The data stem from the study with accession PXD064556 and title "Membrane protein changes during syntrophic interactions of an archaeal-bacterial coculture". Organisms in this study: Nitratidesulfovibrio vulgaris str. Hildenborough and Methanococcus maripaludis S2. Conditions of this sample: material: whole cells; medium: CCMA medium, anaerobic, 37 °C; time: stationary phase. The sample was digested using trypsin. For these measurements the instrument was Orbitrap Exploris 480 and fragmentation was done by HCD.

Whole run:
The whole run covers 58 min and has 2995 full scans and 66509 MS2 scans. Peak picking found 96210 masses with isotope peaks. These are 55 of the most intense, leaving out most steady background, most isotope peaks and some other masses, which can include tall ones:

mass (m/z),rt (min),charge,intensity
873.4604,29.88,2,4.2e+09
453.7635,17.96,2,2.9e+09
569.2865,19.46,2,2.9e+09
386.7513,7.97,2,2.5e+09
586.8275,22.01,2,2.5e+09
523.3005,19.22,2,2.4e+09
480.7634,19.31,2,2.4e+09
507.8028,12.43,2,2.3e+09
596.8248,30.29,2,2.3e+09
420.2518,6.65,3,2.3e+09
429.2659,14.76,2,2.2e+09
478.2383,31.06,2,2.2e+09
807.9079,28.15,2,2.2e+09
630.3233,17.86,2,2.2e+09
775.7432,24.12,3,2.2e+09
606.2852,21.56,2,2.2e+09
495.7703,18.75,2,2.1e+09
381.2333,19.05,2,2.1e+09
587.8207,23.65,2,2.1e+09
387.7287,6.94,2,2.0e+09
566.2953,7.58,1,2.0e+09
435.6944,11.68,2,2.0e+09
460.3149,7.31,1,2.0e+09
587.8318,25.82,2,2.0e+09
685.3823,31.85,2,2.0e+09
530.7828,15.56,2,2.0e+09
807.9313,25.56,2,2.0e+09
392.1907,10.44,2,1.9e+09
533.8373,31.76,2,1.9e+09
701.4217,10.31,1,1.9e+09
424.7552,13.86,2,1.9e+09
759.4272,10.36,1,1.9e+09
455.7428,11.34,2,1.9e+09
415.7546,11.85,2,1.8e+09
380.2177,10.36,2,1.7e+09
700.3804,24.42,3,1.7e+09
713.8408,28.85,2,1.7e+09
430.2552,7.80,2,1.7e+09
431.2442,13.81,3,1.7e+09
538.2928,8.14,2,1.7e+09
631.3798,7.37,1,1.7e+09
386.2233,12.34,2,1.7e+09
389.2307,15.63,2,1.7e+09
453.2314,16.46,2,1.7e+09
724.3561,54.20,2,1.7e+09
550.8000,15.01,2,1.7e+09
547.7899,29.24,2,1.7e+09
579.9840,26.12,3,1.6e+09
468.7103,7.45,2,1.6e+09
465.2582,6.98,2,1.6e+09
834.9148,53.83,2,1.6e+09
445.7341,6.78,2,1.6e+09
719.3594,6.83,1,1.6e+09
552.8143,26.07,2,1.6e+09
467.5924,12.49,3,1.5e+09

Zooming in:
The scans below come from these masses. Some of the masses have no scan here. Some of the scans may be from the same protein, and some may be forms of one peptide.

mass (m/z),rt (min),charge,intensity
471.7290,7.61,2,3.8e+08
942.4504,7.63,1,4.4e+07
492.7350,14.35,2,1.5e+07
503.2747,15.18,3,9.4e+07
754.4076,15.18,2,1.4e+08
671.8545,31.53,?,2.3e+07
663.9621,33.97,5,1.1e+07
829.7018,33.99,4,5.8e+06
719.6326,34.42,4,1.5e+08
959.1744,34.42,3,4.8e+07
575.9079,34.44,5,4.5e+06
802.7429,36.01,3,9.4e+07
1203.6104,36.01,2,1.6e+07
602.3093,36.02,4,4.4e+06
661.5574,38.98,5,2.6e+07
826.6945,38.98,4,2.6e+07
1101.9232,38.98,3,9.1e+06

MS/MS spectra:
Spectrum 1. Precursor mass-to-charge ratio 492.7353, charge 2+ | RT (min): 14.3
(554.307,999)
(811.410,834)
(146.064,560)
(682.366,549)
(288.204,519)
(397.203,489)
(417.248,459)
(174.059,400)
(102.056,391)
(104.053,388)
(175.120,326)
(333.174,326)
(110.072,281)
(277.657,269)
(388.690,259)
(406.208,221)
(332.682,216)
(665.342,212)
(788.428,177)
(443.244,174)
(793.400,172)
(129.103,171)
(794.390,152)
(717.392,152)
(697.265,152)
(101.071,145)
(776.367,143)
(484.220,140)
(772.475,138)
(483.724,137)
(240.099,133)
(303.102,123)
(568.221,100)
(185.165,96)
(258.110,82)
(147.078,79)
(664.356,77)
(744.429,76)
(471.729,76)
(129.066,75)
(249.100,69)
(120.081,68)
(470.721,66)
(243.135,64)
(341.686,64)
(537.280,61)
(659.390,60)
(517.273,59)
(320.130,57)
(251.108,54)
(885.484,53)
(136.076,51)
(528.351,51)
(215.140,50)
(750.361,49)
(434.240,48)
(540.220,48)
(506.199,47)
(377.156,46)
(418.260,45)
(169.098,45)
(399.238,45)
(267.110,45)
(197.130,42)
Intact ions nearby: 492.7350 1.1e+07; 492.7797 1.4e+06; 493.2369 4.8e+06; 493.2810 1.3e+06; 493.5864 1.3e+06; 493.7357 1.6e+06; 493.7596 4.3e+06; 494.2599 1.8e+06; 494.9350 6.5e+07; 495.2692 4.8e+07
Annotation: 101.071 immonium Q; 102.056 immonium E; 104.053 immonium M; 110.072 immonium H; 146.064 a1; 174.059 b1; 175.120 y1; 215.140 internal-EL-28; 240.099 internal-EQ-18; 243.135 internal-EL; 249.100 internal-HE-18; 258.110 internal-EQ; 267.110 internal-HE; 277.657 y4^2; 288.204 y2; 303.102 b2; 332.682 y5-18^2; 333.174 y5-17^2; 341.686 y5^2; 397.203 y6-18^2; 399.238 y3-18; 406.208 y6^2; 417.248 y3; 483.724 precursor-18^2; 484.220 precursor-17^2; 537.280 y4-17; 554.307 y4; 568.221 b4; 664.356 y5-18; 665.342 y5-17; 682.366 y5; 697.265 b5; 793.400 y6-18; 794.390 y6-17; 811.410 y6
Proposed sequence: [+42.0106]-MEQHELR 0.99
From: DUF465 domain-containing protein (DVU_1375, Q72CA8, Nitratidesulfovibrio vulgaris)
Likely also present: VPASIVENR/2 at m/z 492.78, with 197.130 b2; 517.273 y4; 717.392 y6; 788.428 y7; 885.484 y8

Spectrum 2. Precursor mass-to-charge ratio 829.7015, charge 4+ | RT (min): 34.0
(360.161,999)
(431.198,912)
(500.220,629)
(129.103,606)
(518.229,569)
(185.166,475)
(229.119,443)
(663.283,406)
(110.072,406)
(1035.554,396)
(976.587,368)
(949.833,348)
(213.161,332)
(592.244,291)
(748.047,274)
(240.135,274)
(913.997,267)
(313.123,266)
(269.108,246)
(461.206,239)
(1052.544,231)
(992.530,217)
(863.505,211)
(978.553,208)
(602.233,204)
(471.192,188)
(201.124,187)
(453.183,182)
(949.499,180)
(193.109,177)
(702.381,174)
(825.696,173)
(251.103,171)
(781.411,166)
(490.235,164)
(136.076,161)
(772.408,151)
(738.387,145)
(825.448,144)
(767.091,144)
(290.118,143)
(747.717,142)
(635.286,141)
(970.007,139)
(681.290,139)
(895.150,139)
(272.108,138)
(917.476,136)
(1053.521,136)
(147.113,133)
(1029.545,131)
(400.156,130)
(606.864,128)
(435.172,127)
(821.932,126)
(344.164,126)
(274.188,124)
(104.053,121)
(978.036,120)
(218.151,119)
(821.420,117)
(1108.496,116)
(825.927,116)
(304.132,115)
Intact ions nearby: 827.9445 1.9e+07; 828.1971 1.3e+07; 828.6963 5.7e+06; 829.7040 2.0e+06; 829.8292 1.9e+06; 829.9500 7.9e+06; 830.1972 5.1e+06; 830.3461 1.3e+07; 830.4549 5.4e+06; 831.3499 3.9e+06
Annotation: 110.072 immonium H; 129.103 y1-18; 136.076 immonium Y; 147.113 y1; 185.166 a2; 201.124 y2-17; 213.161 b2; 218.151 y2; 606.864 y10^2; 747.717 b19^3; 748.047 b19^3 M+1; 772.408 b14-17^2; 821.932 y13^2; 825.448 precursor-17^4; 825.696 precursor-17^4 M+1; 863.505 y7; 895.150 y23^3; 913.997 y15^2; 949.499 y24^3; 949.833 y24^3 M+1; 976.587 y8; 978.036 y16^2; 1052.544 b18^2
Proposed sequence: LVEKYAAQDTELKALWEDHVLFEKQLAK 0.90
From: DUF465 domain-containing protein (DVU_1375, Q72CA8, Nitratidesulfovibrio vulgaris)

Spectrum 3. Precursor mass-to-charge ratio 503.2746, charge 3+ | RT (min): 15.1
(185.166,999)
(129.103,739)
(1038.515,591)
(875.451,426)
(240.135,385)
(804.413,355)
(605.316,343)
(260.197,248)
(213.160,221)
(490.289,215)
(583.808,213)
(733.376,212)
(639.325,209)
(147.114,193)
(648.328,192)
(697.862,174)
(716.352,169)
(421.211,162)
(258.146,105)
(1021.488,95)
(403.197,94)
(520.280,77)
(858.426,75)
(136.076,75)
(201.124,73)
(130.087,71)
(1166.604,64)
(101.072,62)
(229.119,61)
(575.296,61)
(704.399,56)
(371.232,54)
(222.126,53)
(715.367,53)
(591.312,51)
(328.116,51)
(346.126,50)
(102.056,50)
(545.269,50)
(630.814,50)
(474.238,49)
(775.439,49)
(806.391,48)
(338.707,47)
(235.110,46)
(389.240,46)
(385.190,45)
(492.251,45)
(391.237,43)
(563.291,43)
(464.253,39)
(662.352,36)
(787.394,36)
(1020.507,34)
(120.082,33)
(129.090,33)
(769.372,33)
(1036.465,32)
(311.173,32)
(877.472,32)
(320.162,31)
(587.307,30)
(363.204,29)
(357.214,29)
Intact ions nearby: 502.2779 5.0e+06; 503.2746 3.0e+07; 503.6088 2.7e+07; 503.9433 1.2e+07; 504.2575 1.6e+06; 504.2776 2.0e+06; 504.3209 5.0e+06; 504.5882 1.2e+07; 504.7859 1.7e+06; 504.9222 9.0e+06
Annotation: 101.072 immonium Q; 102.056 immonium E; 129.103 y1-18; 130.087 y1-17; 136.076 immonium Y; 147.114 y1; 185.166 a2; 201.124 internal-VE-28; 213.160 b2; 229.119 internal-VE; 235.110 internal-YA; 240.135 internal-EK-18; 258.146 internal-EK; 260.197 y2; 328.116 internal-DTE-18; 346.126 internal-DTE; 357.214 internal-VEK; 363.204 internal-KYA; 371.232 y3-18; 389.240 y3; 403.197 internal-EKY-18; 421.211 internal-EKY; 490.289 y4; 520.280 internal-VEKY; 575.296 y10-17^2; 583.808 y10^2; 587.307 y5-18; 605.316 y5; 639.325 y11-18^2; 648.328 y11^2; 697.862 y12^2; 704.399 b6; 715.367 y6-18; 716.352 y6-17; 733.376 y6; 775.439 b7; 787.394 y7-17; 804.413 y7; 858.426 y8-17; 875.451 y8; 1020.507 y9-18; 1021.488 y9-17; 1038.515 y9; 1166.604 y10
Proposed sequence: LVEKYAAQDTELK 0.99
From: DUF465 domain-containing protein (DVU_1375, Q72CA8, Nitratidesulfovibrio vulgaris)

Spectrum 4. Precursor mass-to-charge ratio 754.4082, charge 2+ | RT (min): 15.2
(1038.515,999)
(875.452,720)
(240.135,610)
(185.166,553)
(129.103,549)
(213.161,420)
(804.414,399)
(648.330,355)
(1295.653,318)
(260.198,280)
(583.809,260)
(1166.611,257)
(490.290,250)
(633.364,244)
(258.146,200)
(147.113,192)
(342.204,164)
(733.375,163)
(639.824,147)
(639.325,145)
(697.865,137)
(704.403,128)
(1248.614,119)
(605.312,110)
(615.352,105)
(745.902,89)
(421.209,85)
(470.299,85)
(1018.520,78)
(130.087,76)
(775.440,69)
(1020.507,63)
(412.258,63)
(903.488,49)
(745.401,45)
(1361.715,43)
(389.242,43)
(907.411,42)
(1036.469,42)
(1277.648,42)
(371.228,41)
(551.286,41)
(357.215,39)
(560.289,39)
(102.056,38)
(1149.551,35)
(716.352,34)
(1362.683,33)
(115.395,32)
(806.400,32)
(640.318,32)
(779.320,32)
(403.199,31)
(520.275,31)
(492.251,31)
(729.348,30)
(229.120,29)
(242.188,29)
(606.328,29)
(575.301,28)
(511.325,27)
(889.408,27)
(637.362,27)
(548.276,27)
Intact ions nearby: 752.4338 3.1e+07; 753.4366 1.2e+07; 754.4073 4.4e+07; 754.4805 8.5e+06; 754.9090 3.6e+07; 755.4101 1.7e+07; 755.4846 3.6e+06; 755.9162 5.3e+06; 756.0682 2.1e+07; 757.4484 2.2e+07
Same neutral mass as scan 3, at another charge and at about the same time. Recurring here: that scan's y6, y7, y8, y9, y10, y10^2, y11^2 and y12^2.
Annotation: 102.056 immonium E; 129.103 y1-18; 130.087 y1-17; 147.113 y1; 185.166 a2; 213.161 b2; 229.120 internal-VE; 240.135 internal-EK-18; 242.188 y2-18; 258.146 internal-EK; 260.198 y2; 342.204 b3; 357.215 internal-VEK; 371.228 y3-18; 389.242 y3; 403.199 internal-EKY-18; 421.209 internal-EKY; 470.299 b4; 490.290 y4; 492.251 internal-EKYA; 551.286 b10-18^2; 560.289 b10^2; 575.301 y10-17^2; 583.809 y10^2; 605.312 y5; 615.352 b5-18; 633.364 b5; 639.325 y11-18^2; 639.824 y11-18^2 M+1; 648.330 y11^2; 697.865 y12^2; 704.403 b6; 716.352 y6-17; 733.375 y6; 745.401 precursor-18^2; 775.440 b7; 804.414 y7; 875.452 y8; 1018.520 b9; 1020.507 y9-18; 1038.515 y9; 1166.611 y10; 1248.614 b11; 1277.648 y11-18; 1295.653 y11
Proposed sequence: LVEKYAAQDTELK 0.99
From: DUF465 domain-containing protein (DVU_1375, Q72CA8, Nitratidesulfovibrio vulgaris)

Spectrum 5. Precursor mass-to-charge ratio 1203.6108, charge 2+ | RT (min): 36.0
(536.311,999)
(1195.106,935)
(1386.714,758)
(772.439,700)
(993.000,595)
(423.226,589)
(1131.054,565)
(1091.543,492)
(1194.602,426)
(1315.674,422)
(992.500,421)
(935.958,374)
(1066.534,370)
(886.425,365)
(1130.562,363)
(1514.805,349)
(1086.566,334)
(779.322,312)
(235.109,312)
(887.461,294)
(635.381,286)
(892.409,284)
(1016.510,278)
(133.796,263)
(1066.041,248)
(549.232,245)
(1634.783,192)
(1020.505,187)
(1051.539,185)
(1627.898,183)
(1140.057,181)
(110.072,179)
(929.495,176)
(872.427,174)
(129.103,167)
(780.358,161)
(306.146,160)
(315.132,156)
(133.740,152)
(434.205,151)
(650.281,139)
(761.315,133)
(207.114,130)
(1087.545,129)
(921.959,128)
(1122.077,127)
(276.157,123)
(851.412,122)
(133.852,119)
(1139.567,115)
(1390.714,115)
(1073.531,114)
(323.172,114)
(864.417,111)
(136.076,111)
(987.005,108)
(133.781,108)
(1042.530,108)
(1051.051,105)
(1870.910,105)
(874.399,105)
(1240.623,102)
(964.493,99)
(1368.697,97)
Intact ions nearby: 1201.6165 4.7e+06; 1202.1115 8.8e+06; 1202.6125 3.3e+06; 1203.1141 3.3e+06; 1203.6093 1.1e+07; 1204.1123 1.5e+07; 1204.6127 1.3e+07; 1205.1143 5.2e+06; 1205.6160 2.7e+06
Annotation: 110.072 immonium H; 129.103 y1-18; 136.076 immonium Y; 207.114 a2; 235.109 b2; 276.157 y2; 306.146 b3; 315.132 internal-AQD; 423.226 y3; 434.205 b4; 536.311 y4; 549.232 b5; 635.381 y5; 650.281 b6; 761.315 b7-18; 772.439 y6; 779.322 b7; 864.417 a8; 874.399 b8-18; 886.425 b15^2; 887.461 y7; 892.409 b8; 929.495 y15^2; 935.958 b16^2; 987.005 y16^2; 992.500 b17^2; 993.000 b17^2 M+1; 1016.510 y8; 1020.505 b9; 1042.530 y17-17^2; 1066.041 b18^2; 1066.534 b18^2 M+1; 1073.531 b10-18; 1086.566 y18^2; 1091.543 b10; 1122.077 y19^2; 1130.562 b19^2; 1131.054 b19^2 M+1; 1194.602 precursor-18^2; 1195.106 precursor-17^2; 1315.674 y10; 1368.697 y11-18; 1386.714 y11; 1390.714 b12; 1514.805 y12; 1627.898 y13; 1634.783 b14; 1870.910 b16
Proposed sequence: YAAQDTELKALWEDHVLFEK 0.99
From: DUF465 domain-containing protein (DVU_1375, Q72CA8, Nitratidesulfovibrio vulgaris)

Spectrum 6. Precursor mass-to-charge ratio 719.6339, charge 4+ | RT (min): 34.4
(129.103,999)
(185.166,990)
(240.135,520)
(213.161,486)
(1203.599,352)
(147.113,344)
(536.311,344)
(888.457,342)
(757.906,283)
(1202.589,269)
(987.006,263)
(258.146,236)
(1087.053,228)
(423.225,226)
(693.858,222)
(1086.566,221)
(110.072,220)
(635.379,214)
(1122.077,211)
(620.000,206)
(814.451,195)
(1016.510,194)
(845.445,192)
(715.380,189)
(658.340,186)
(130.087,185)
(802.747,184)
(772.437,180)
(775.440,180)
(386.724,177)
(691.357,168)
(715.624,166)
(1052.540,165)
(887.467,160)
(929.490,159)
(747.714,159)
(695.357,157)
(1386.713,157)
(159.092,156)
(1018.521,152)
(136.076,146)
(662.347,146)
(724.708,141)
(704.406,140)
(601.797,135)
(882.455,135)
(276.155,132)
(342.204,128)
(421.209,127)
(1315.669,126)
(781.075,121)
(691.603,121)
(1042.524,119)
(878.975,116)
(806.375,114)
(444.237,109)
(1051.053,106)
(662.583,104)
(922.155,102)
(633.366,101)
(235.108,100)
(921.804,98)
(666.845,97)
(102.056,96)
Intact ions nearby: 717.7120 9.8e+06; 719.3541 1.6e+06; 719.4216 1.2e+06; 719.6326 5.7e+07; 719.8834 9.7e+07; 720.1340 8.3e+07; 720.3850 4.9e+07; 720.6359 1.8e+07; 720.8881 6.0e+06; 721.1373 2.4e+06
Relative to scan 2, this peptide measures about 440.27 Da lighter. Recurring here: scan 2's b2, b18^2, b19^3 and y1. Moved by the same mass, divided by the ion's charge: that scan's y7 to 423.225 (y3 here), y8 to 536.311 (y4 here), y10^2 to 386.724 (y6^2 here), y13^2 to 601.797 (y9^2 here), y15^2 to 693.858 (y11^2 here).
Annotation: 102.056 immonium E; 110.072 immonium H; 129.103 y1-18; 130.087 y1-17; 136.076 immonium Y; 147.113 y1; 159.092 immonium W; 185.166 a2; 213.161 b2; 235.108 internal-YA; 258.146 y2-18; 276.155 y2; 342.204 b3; 386.724 y6^2; 421.209 internal-EKY; 423.225 y3; 444.237 y7^2; 536.311 y4; 601.797 y9^2; 620.000 y15^3; 633.366 b5; 635.379 y5; 658.340 y10^2; 691.357 y23^4; 691.603 y23^4 M+1; 693.858 y11^2; 704.406 b6; 715.380 precursor-17^4; 715.624 precursor-17^4 M+1; 724.708 y18^3; 747.714 b19^3; 757.906 y12^2; 772.437 y6; 775.440 b7; 802.747 y20^3; 814.451 y13^2; 845.445 y21^3; 878.975 y14^2; 887.467 y7; 888.457 y22^3; 929.490 y15^2; 987.006 y16^2; 1016.510 y8; 1018.521 b9; 1042.524 y17-17^2; 1052.540 b18^2; 1086.566 y18^2; 1122.077 y19^2; 1202.589 y9; 1203.599 y20^2; 1315.669 y10; 1386.713 y11
Proposed sequence: LVEKYAAQDTELKALWEDHVLFEK 0.99
From: DUF465 domain-containing protein (DVU_1375, Q72CA8, Nitratidesulfovibrio vulgaris)

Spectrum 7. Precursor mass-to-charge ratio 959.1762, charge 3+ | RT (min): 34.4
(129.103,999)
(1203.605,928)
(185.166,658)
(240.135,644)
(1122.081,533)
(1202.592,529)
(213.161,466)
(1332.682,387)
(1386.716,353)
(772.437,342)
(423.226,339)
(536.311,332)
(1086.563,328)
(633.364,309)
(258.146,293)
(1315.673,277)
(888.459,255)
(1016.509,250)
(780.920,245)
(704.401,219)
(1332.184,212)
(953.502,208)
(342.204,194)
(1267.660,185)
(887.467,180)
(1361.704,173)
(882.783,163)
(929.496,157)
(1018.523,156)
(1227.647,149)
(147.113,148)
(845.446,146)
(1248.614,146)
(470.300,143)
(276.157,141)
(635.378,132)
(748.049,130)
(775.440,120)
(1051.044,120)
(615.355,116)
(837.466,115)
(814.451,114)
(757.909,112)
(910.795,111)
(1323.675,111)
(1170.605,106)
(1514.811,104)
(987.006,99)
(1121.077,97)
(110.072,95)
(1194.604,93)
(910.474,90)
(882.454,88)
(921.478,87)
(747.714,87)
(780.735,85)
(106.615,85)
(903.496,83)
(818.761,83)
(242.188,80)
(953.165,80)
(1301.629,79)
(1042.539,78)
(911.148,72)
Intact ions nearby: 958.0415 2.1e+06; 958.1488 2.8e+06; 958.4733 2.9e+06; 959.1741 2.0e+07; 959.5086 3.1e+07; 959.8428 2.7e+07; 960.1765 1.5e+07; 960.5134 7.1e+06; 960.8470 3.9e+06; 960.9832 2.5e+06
Same neutral mass as scan 6, in a different charge state and at about the same time. Recurring here: that scan's y13^2, y15^2, y16^2, y18^2, y19^2, y20^2, y21^3 and y22^3.
Annotation: 110.072 immonium H; 129.103 y1-18; 147.113 y1; 185.166 a2; 213.161 b2; 242.188 internal-LK; 258.146 y2-18; 276.157 y2; 342.204 b3; 423.226 y3; 470.300 b4; 536.311 y4; 615.355 b5-18; 633.364 b5; 635.378 y5; 704.401 b6; 757.909 y12^2; 772.437 y6; 775.440 b7; 780.920 b14^2; 814.451 y13^2; 837.466 b15^2; 845.446 y21^3; 887.467 y7; 888.459 y22^3; 903.496 b8; 921.478 y23^3; 929.496 y15^2; 953.165 precursor-18^3; 953.502 precursor-17^3; 987.006 y16^2; 1016.509 y8; 1018.523 b9; 1051.044 y17^2; 1086.563 y18^2; 1121.077 b19^2; 1122.081 y19^2; 1170.605 b20^2; 1194.604 y20-18^2; 1202.592 y9; 1203.605 y20^2; 1248.614 b11; 1267.660 y21^2; 1315.673 y10; 1323.675 y22-17^2; 1332.184 y22^2; 1332.682 y22^2 M+1; 1361.704 b12; 1386.716 y11; 1514.811 y12
Proposed sequence: LVEKYAAQDTELKALWEDHVLFEK 0.99
From: DUF465 domain-containing protein (DVU_1375, Q72CA8, Nitratidesulfovibrio vulgaris)

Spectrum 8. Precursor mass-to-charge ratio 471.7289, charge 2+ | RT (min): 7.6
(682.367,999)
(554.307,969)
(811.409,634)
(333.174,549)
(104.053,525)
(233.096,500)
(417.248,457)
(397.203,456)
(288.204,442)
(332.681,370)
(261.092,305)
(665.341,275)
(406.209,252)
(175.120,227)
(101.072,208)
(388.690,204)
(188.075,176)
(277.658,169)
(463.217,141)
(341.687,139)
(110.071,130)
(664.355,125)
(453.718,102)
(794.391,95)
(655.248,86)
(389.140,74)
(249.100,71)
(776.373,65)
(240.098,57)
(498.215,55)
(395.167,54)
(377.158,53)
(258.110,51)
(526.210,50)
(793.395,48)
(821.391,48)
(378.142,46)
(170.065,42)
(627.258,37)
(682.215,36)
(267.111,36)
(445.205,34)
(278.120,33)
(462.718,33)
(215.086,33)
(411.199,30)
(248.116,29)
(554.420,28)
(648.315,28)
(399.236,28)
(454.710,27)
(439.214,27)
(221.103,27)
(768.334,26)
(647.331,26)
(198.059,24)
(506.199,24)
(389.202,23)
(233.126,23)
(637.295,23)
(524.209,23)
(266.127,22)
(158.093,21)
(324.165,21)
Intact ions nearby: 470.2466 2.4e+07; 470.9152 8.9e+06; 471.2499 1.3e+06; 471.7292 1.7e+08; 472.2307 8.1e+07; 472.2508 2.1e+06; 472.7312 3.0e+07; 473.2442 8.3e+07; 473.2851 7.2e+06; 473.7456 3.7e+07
Relative to scan 1, the neutral mass is about 42.01 Da lighter. The peaks in common include that scan's y2, y3, y4, y4^2, y5, y5^2, y6 and y6^2. Moved by the same mass: scan 1's b2 to 261.092, b4 to 526.210, b5 to 655.248.
Annotation: 101.072 immonium Q; 104.053 immonium M; 110.071 immonium H; 158.093 y1-17; 175.120 y1; 233.096 a2; 240.098 internal-EQ-18; 249.100 internal-HE-18; 258.110 internal-EQ; 261.092 b2; 266.127 internal-QH; 267.111 internal-HE; 277.658 y4^2; 288.204 y2; 332.681 y5-18^2; 333.174 y5-17^2; 341.687 y5^2; 377.158 internal-EQH-18; 395.167 internal-EQH; 397.203 y6-18^2; 399.236 y3-18; 406.209 y6^2; 417.248 y3; 463.217 precursor-17^2; 498.215 a4; 524.209 internal-EQHE; 526.210 b4; 554.307 y4; 627.258 a5; 655.248 b5; 664.355 y5-18; 665.341 y5-17; 682.367 y5; 768.334 b6; 793.395 y6-18; 794.391 y6-17; 811.409 y6
Proposed sequence: MEQHELR 0.99
From: DUF465 domain-containing protein (DVU_1375, Q72CA8, Nitratidesulfovibrio vulgaris)

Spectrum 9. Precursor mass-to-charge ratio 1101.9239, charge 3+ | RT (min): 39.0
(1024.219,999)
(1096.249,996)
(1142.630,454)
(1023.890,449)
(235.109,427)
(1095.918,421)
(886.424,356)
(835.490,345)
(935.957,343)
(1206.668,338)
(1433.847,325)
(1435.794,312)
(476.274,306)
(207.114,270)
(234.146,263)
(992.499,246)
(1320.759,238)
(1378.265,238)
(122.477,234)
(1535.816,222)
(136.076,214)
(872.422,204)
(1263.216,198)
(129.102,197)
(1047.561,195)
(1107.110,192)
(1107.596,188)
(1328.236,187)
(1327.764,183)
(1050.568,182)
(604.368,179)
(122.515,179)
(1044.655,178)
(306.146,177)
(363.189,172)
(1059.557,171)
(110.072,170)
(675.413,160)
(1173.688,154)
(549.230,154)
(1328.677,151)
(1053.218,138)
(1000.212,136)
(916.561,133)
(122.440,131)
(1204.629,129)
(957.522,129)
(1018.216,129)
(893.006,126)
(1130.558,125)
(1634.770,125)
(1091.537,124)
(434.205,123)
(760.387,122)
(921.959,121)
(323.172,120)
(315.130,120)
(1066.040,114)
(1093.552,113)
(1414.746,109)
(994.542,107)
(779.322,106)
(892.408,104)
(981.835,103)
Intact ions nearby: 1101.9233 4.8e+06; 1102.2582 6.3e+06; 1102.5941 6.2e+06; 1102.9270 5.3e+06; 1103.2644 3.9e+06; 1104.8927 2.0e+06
Against scan 5, this peptide measures about 897.54 Da heavier. Shared peaks include scan 5's b8, b10, b14, b15^2, b16^2, b17^2, b18^2 and b19^2. Shifted by that mass, divided by the ion's charge: that scan's y2 to 1173.688 (y10 here), y3 to 1320.759 (y11 here), y4 to 1433.847 (y12 here), y15^2 to 1378.265 (y23^2 here), y16^2 to 1435.794 (y24^2 here).
Annotation: 110.072 immonium H; 129.102 y1-18; 136.076 immonium Y; 207.114 a2; 234.146 y2; 235.109 b2; 306.146 b3; 315.130 internal-AQD; 363.189 y3; 434.205 b4; 476.274 y4; 549.230 b5; 604.368 y5; 675.413 y6; 760.387 b13^2; 779.322 b7; 835.490 y14^2; 886.424 b15^2; 892.408 b8; 893.006 y15^2; 916.561 y8; 935.957 b16^2; 957.522 y16^2; 992.499 b17^2; 1000.212 y25^3; 1023.890 y26^3; 1024.219 y26^3 M+1; 1044.655 y9; 1047.561 y27^3; 1050.568 y17^2; 1066.040 b18^2; 1091.537 b10; 1095.918 precursor-18^3; 1096.249 precursor-17^3; 1107.110 y18^2; 1130.558 b19^2; 1142.630 y19^2; 1173.688 y10; 1204.629 b11; 1206.668 y20^2; 1263.216 y21^2; 1320.759 y11; 1378.265 y23^2; 1414.746 b24^2; 1433.847 y12; 1435.794 y24^2; 1535.816 b26^2; 1634.770 b14
Proposed sequence: YAAQDTELKALWEDHVLFEKQLAKLESK 0.99
From: DUF465 domain-containing protein (DVU_1375, Q72CA8, Nitratidesulfovibrio vulgaris)

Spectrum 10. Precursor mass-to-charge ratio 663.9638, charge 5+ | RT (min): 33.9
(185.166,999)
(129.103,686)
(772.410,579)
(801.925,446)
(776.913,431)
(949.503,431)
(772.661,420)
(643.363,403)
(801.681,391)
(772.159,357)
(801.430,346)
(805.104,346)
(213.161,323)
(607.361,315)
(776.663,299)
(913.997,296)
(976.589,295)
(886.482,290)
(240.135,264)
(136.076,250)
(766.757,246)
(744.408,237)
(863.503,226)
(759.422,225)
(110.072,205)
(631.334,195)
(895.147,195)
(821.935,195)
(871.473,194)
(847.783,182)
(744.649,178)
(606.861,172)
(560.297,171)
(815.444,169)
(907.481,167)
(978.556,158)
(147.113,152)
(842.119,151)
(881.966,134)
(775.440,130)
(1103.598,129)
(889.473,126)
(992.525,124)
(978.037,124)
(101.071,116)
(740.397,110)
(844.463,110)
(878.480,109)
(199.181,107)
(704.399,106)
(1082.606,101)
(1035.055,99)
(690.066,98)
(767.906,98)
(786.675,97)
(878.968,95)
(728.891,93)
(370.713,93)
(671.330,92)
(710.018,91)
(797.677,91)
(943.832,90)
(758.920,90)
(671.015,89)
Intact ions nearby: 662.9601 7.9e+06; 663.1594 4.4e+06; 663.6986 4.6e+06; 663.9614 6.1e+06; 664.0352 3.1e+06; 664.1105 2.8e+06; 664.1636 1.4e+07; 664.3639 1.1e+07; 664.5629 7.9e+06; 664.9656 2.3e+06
Same neutral mass as scan 2, at another charge and at about the same time. Recurring here: scan 2's y7, y8, y10^2, y13^2, y15^2, y16^2, y23^3 and y24^3.
Annotation: 101.071 immonium Q; 110.072 immonium H; 129.103 y1-18; 136.076 immonium Y; 147.113 y1; 185.166 a2; 213.161 b2; 560.297 b10^2; 606.861 y10^2; 690.066 y17^3; 704.399 b6; 728.891 y12^2; 766.757 y19^3; 772.410 b14-17^2; 775.440 b7; 805.104 y20^3; 821.935 y13^2; 847.783 y21^3; 863.503 y7; 871.473 y22^3; 878.480 y14^2; 886.482 b8-17; 895.147 y23^3; 913.997 y15^2; 949.503 y24^3; 976.589 y8; 978.037 y16^2
Proposed sequence: LVEKYAAQDTELKALWEDHVLFEKQLAK 0.99
From: DUF465 domain-containing protein (DVU_1375, Q72CA8, Nitratidesulfovibrio vulgaris)

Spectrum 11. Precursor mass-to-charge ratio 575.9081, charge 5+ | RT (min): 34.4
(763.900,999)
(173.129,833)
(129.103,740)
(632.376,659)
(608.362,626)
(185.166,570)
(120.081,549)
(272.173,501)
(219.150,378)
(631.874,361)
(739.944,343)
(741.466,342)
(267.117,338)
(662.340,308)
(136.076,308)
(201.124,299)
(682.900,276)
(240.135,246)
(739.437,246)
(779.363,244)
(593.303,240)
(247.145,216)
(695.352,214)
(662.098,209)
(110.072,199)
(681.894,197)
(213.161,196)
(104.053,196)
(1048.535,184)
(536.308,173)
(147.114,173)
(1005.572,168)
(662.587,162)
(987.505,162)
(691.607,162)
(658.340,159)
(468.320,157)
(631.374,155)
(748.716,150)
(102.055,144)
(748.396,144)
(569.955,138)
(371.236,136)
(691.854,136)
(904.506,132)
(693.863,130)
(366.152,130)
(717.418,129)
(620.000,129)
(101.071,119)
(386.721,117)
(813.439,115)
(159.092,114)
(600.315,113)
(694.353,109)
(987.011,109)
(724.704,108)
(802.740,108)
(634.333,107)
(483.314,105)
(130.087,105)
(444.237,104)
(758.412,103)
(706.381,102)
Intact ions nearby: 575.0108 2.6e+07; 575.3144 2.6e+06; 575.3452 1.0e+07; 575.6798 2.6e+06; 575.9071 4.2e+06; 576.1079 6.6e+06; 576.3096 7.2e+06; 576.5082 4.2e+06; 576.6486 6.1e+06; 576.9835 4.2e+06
The same neutral mass as scan 6, at another charge and at about the same time. Shared peaks include that scan's y6^2, y7^2, y10^2, y11^2, y15^3, y16^2, y18^3 and y20^3.
Annotation: 101.071 immonium Q; 102.055 immonium E; 110.072 immonium H; 120.081 immonium F; 129.103 y1-18; 130.087 y1-17; 136.076 immonium Y; 147.114 y1; 159.092 immonium W; 185.166 a2; 213.161 b2; 386.721 y6^2; 444.237 y7^2; 536.308 y4; 620.000 y15^3; 658.340 y10^2; 693.863 y11^2; 724.704 y18^3; 748.396 y19^3; 758.412 b7-17; 802.740 y20^3; 987.011 y16^2; 987.505 y16^2 M+1
Proposed sequence: LVEKYAAQDTELKALWEDHVLFEK 0.99
From: DUF465 domain-containing protein (DVU_1375, Q72CA8, Nitratidesulfovibrio vulgaris)

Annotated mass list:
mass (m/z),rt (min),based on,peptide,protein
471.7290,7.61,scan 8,MEQHELR,DUF465 domain-containing protein (Q72CA8)
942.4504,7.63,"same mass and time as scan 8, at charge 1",MEQHELR,DUF465 domain-containing protein (Q72CA8)
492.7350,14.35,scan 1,[+42.0106]-MEQHELR,DUF465 domain-containing protein (Q72CA8)
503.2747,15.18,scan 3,LVEKYAAQDTELK,DUF465 domain-containing protein (Q72CA8)
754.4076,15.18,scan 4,LVEKYAAQDTELK,DUF465 domain-containing protein (Q72CA8)
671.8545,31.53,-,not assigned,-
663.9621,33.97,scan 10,LVEKYAAQDTELKALWEDHVLFEKQLAK,DUF465 domain-containing protein (Q72CA8)
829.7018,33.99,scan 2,LVEKYAAQDTELKALWEDHVLFEKQLAK,DUF465 domain-containing protein (Q72CA8)
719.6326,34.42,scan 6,LVEKYAAQDTELKALWEDHVLFEK,DUF465 domain-containing protein (Q72CA8)
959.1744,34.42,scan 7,LVEKYAAQDTELKALWEDHVLFEK,DUF465 domain-containing protein (Q72CA8)
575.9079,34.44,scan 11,LVEKYAAQDTELKALWEDHVLFEK,DUF465 domain-containing protein (Q72CA8)
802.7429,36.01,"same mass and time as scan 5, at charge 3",YAAQDTELKALWEDHVLFEK,DUF465 domain-containing protein (Q72CA8)
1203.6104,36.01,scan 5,YAAQDTELKALWEDHVLFEK,DUF465 domain-containing protein (Q72CA8)
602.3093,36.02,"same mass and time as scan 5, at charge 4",YAAQDTELKALWEDHVLFEK,DUF465 domain-containing protein (Q72CA8)
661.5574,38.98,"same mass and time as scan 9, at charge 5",YAAQDTELKALWEDHVLFEKQLAKLESK,DUF465 domain-containing protein (Q72CA8)
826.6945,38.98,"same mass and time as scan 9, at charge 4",YAAQDTELKALWEDHVLFEKQLAKLESK,DUF465 domain-containing protein (Q72CA8)
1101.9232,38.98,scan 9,YAAQDTELKALWEDHVLFEKQLAKLESK,DUF465 domain-containing protein (Q72CA8)

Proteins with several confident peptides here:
- Scans 1, 2, 3, 4, 5, 6, 7, 8, 9, 10 and 11: 6 peptides of DUF465 domain-containing protein (DVU_1375, Q72CA8, Nitratidesulfovibrio vulgaris). These scans cover residues 1-39 of its 76 residues.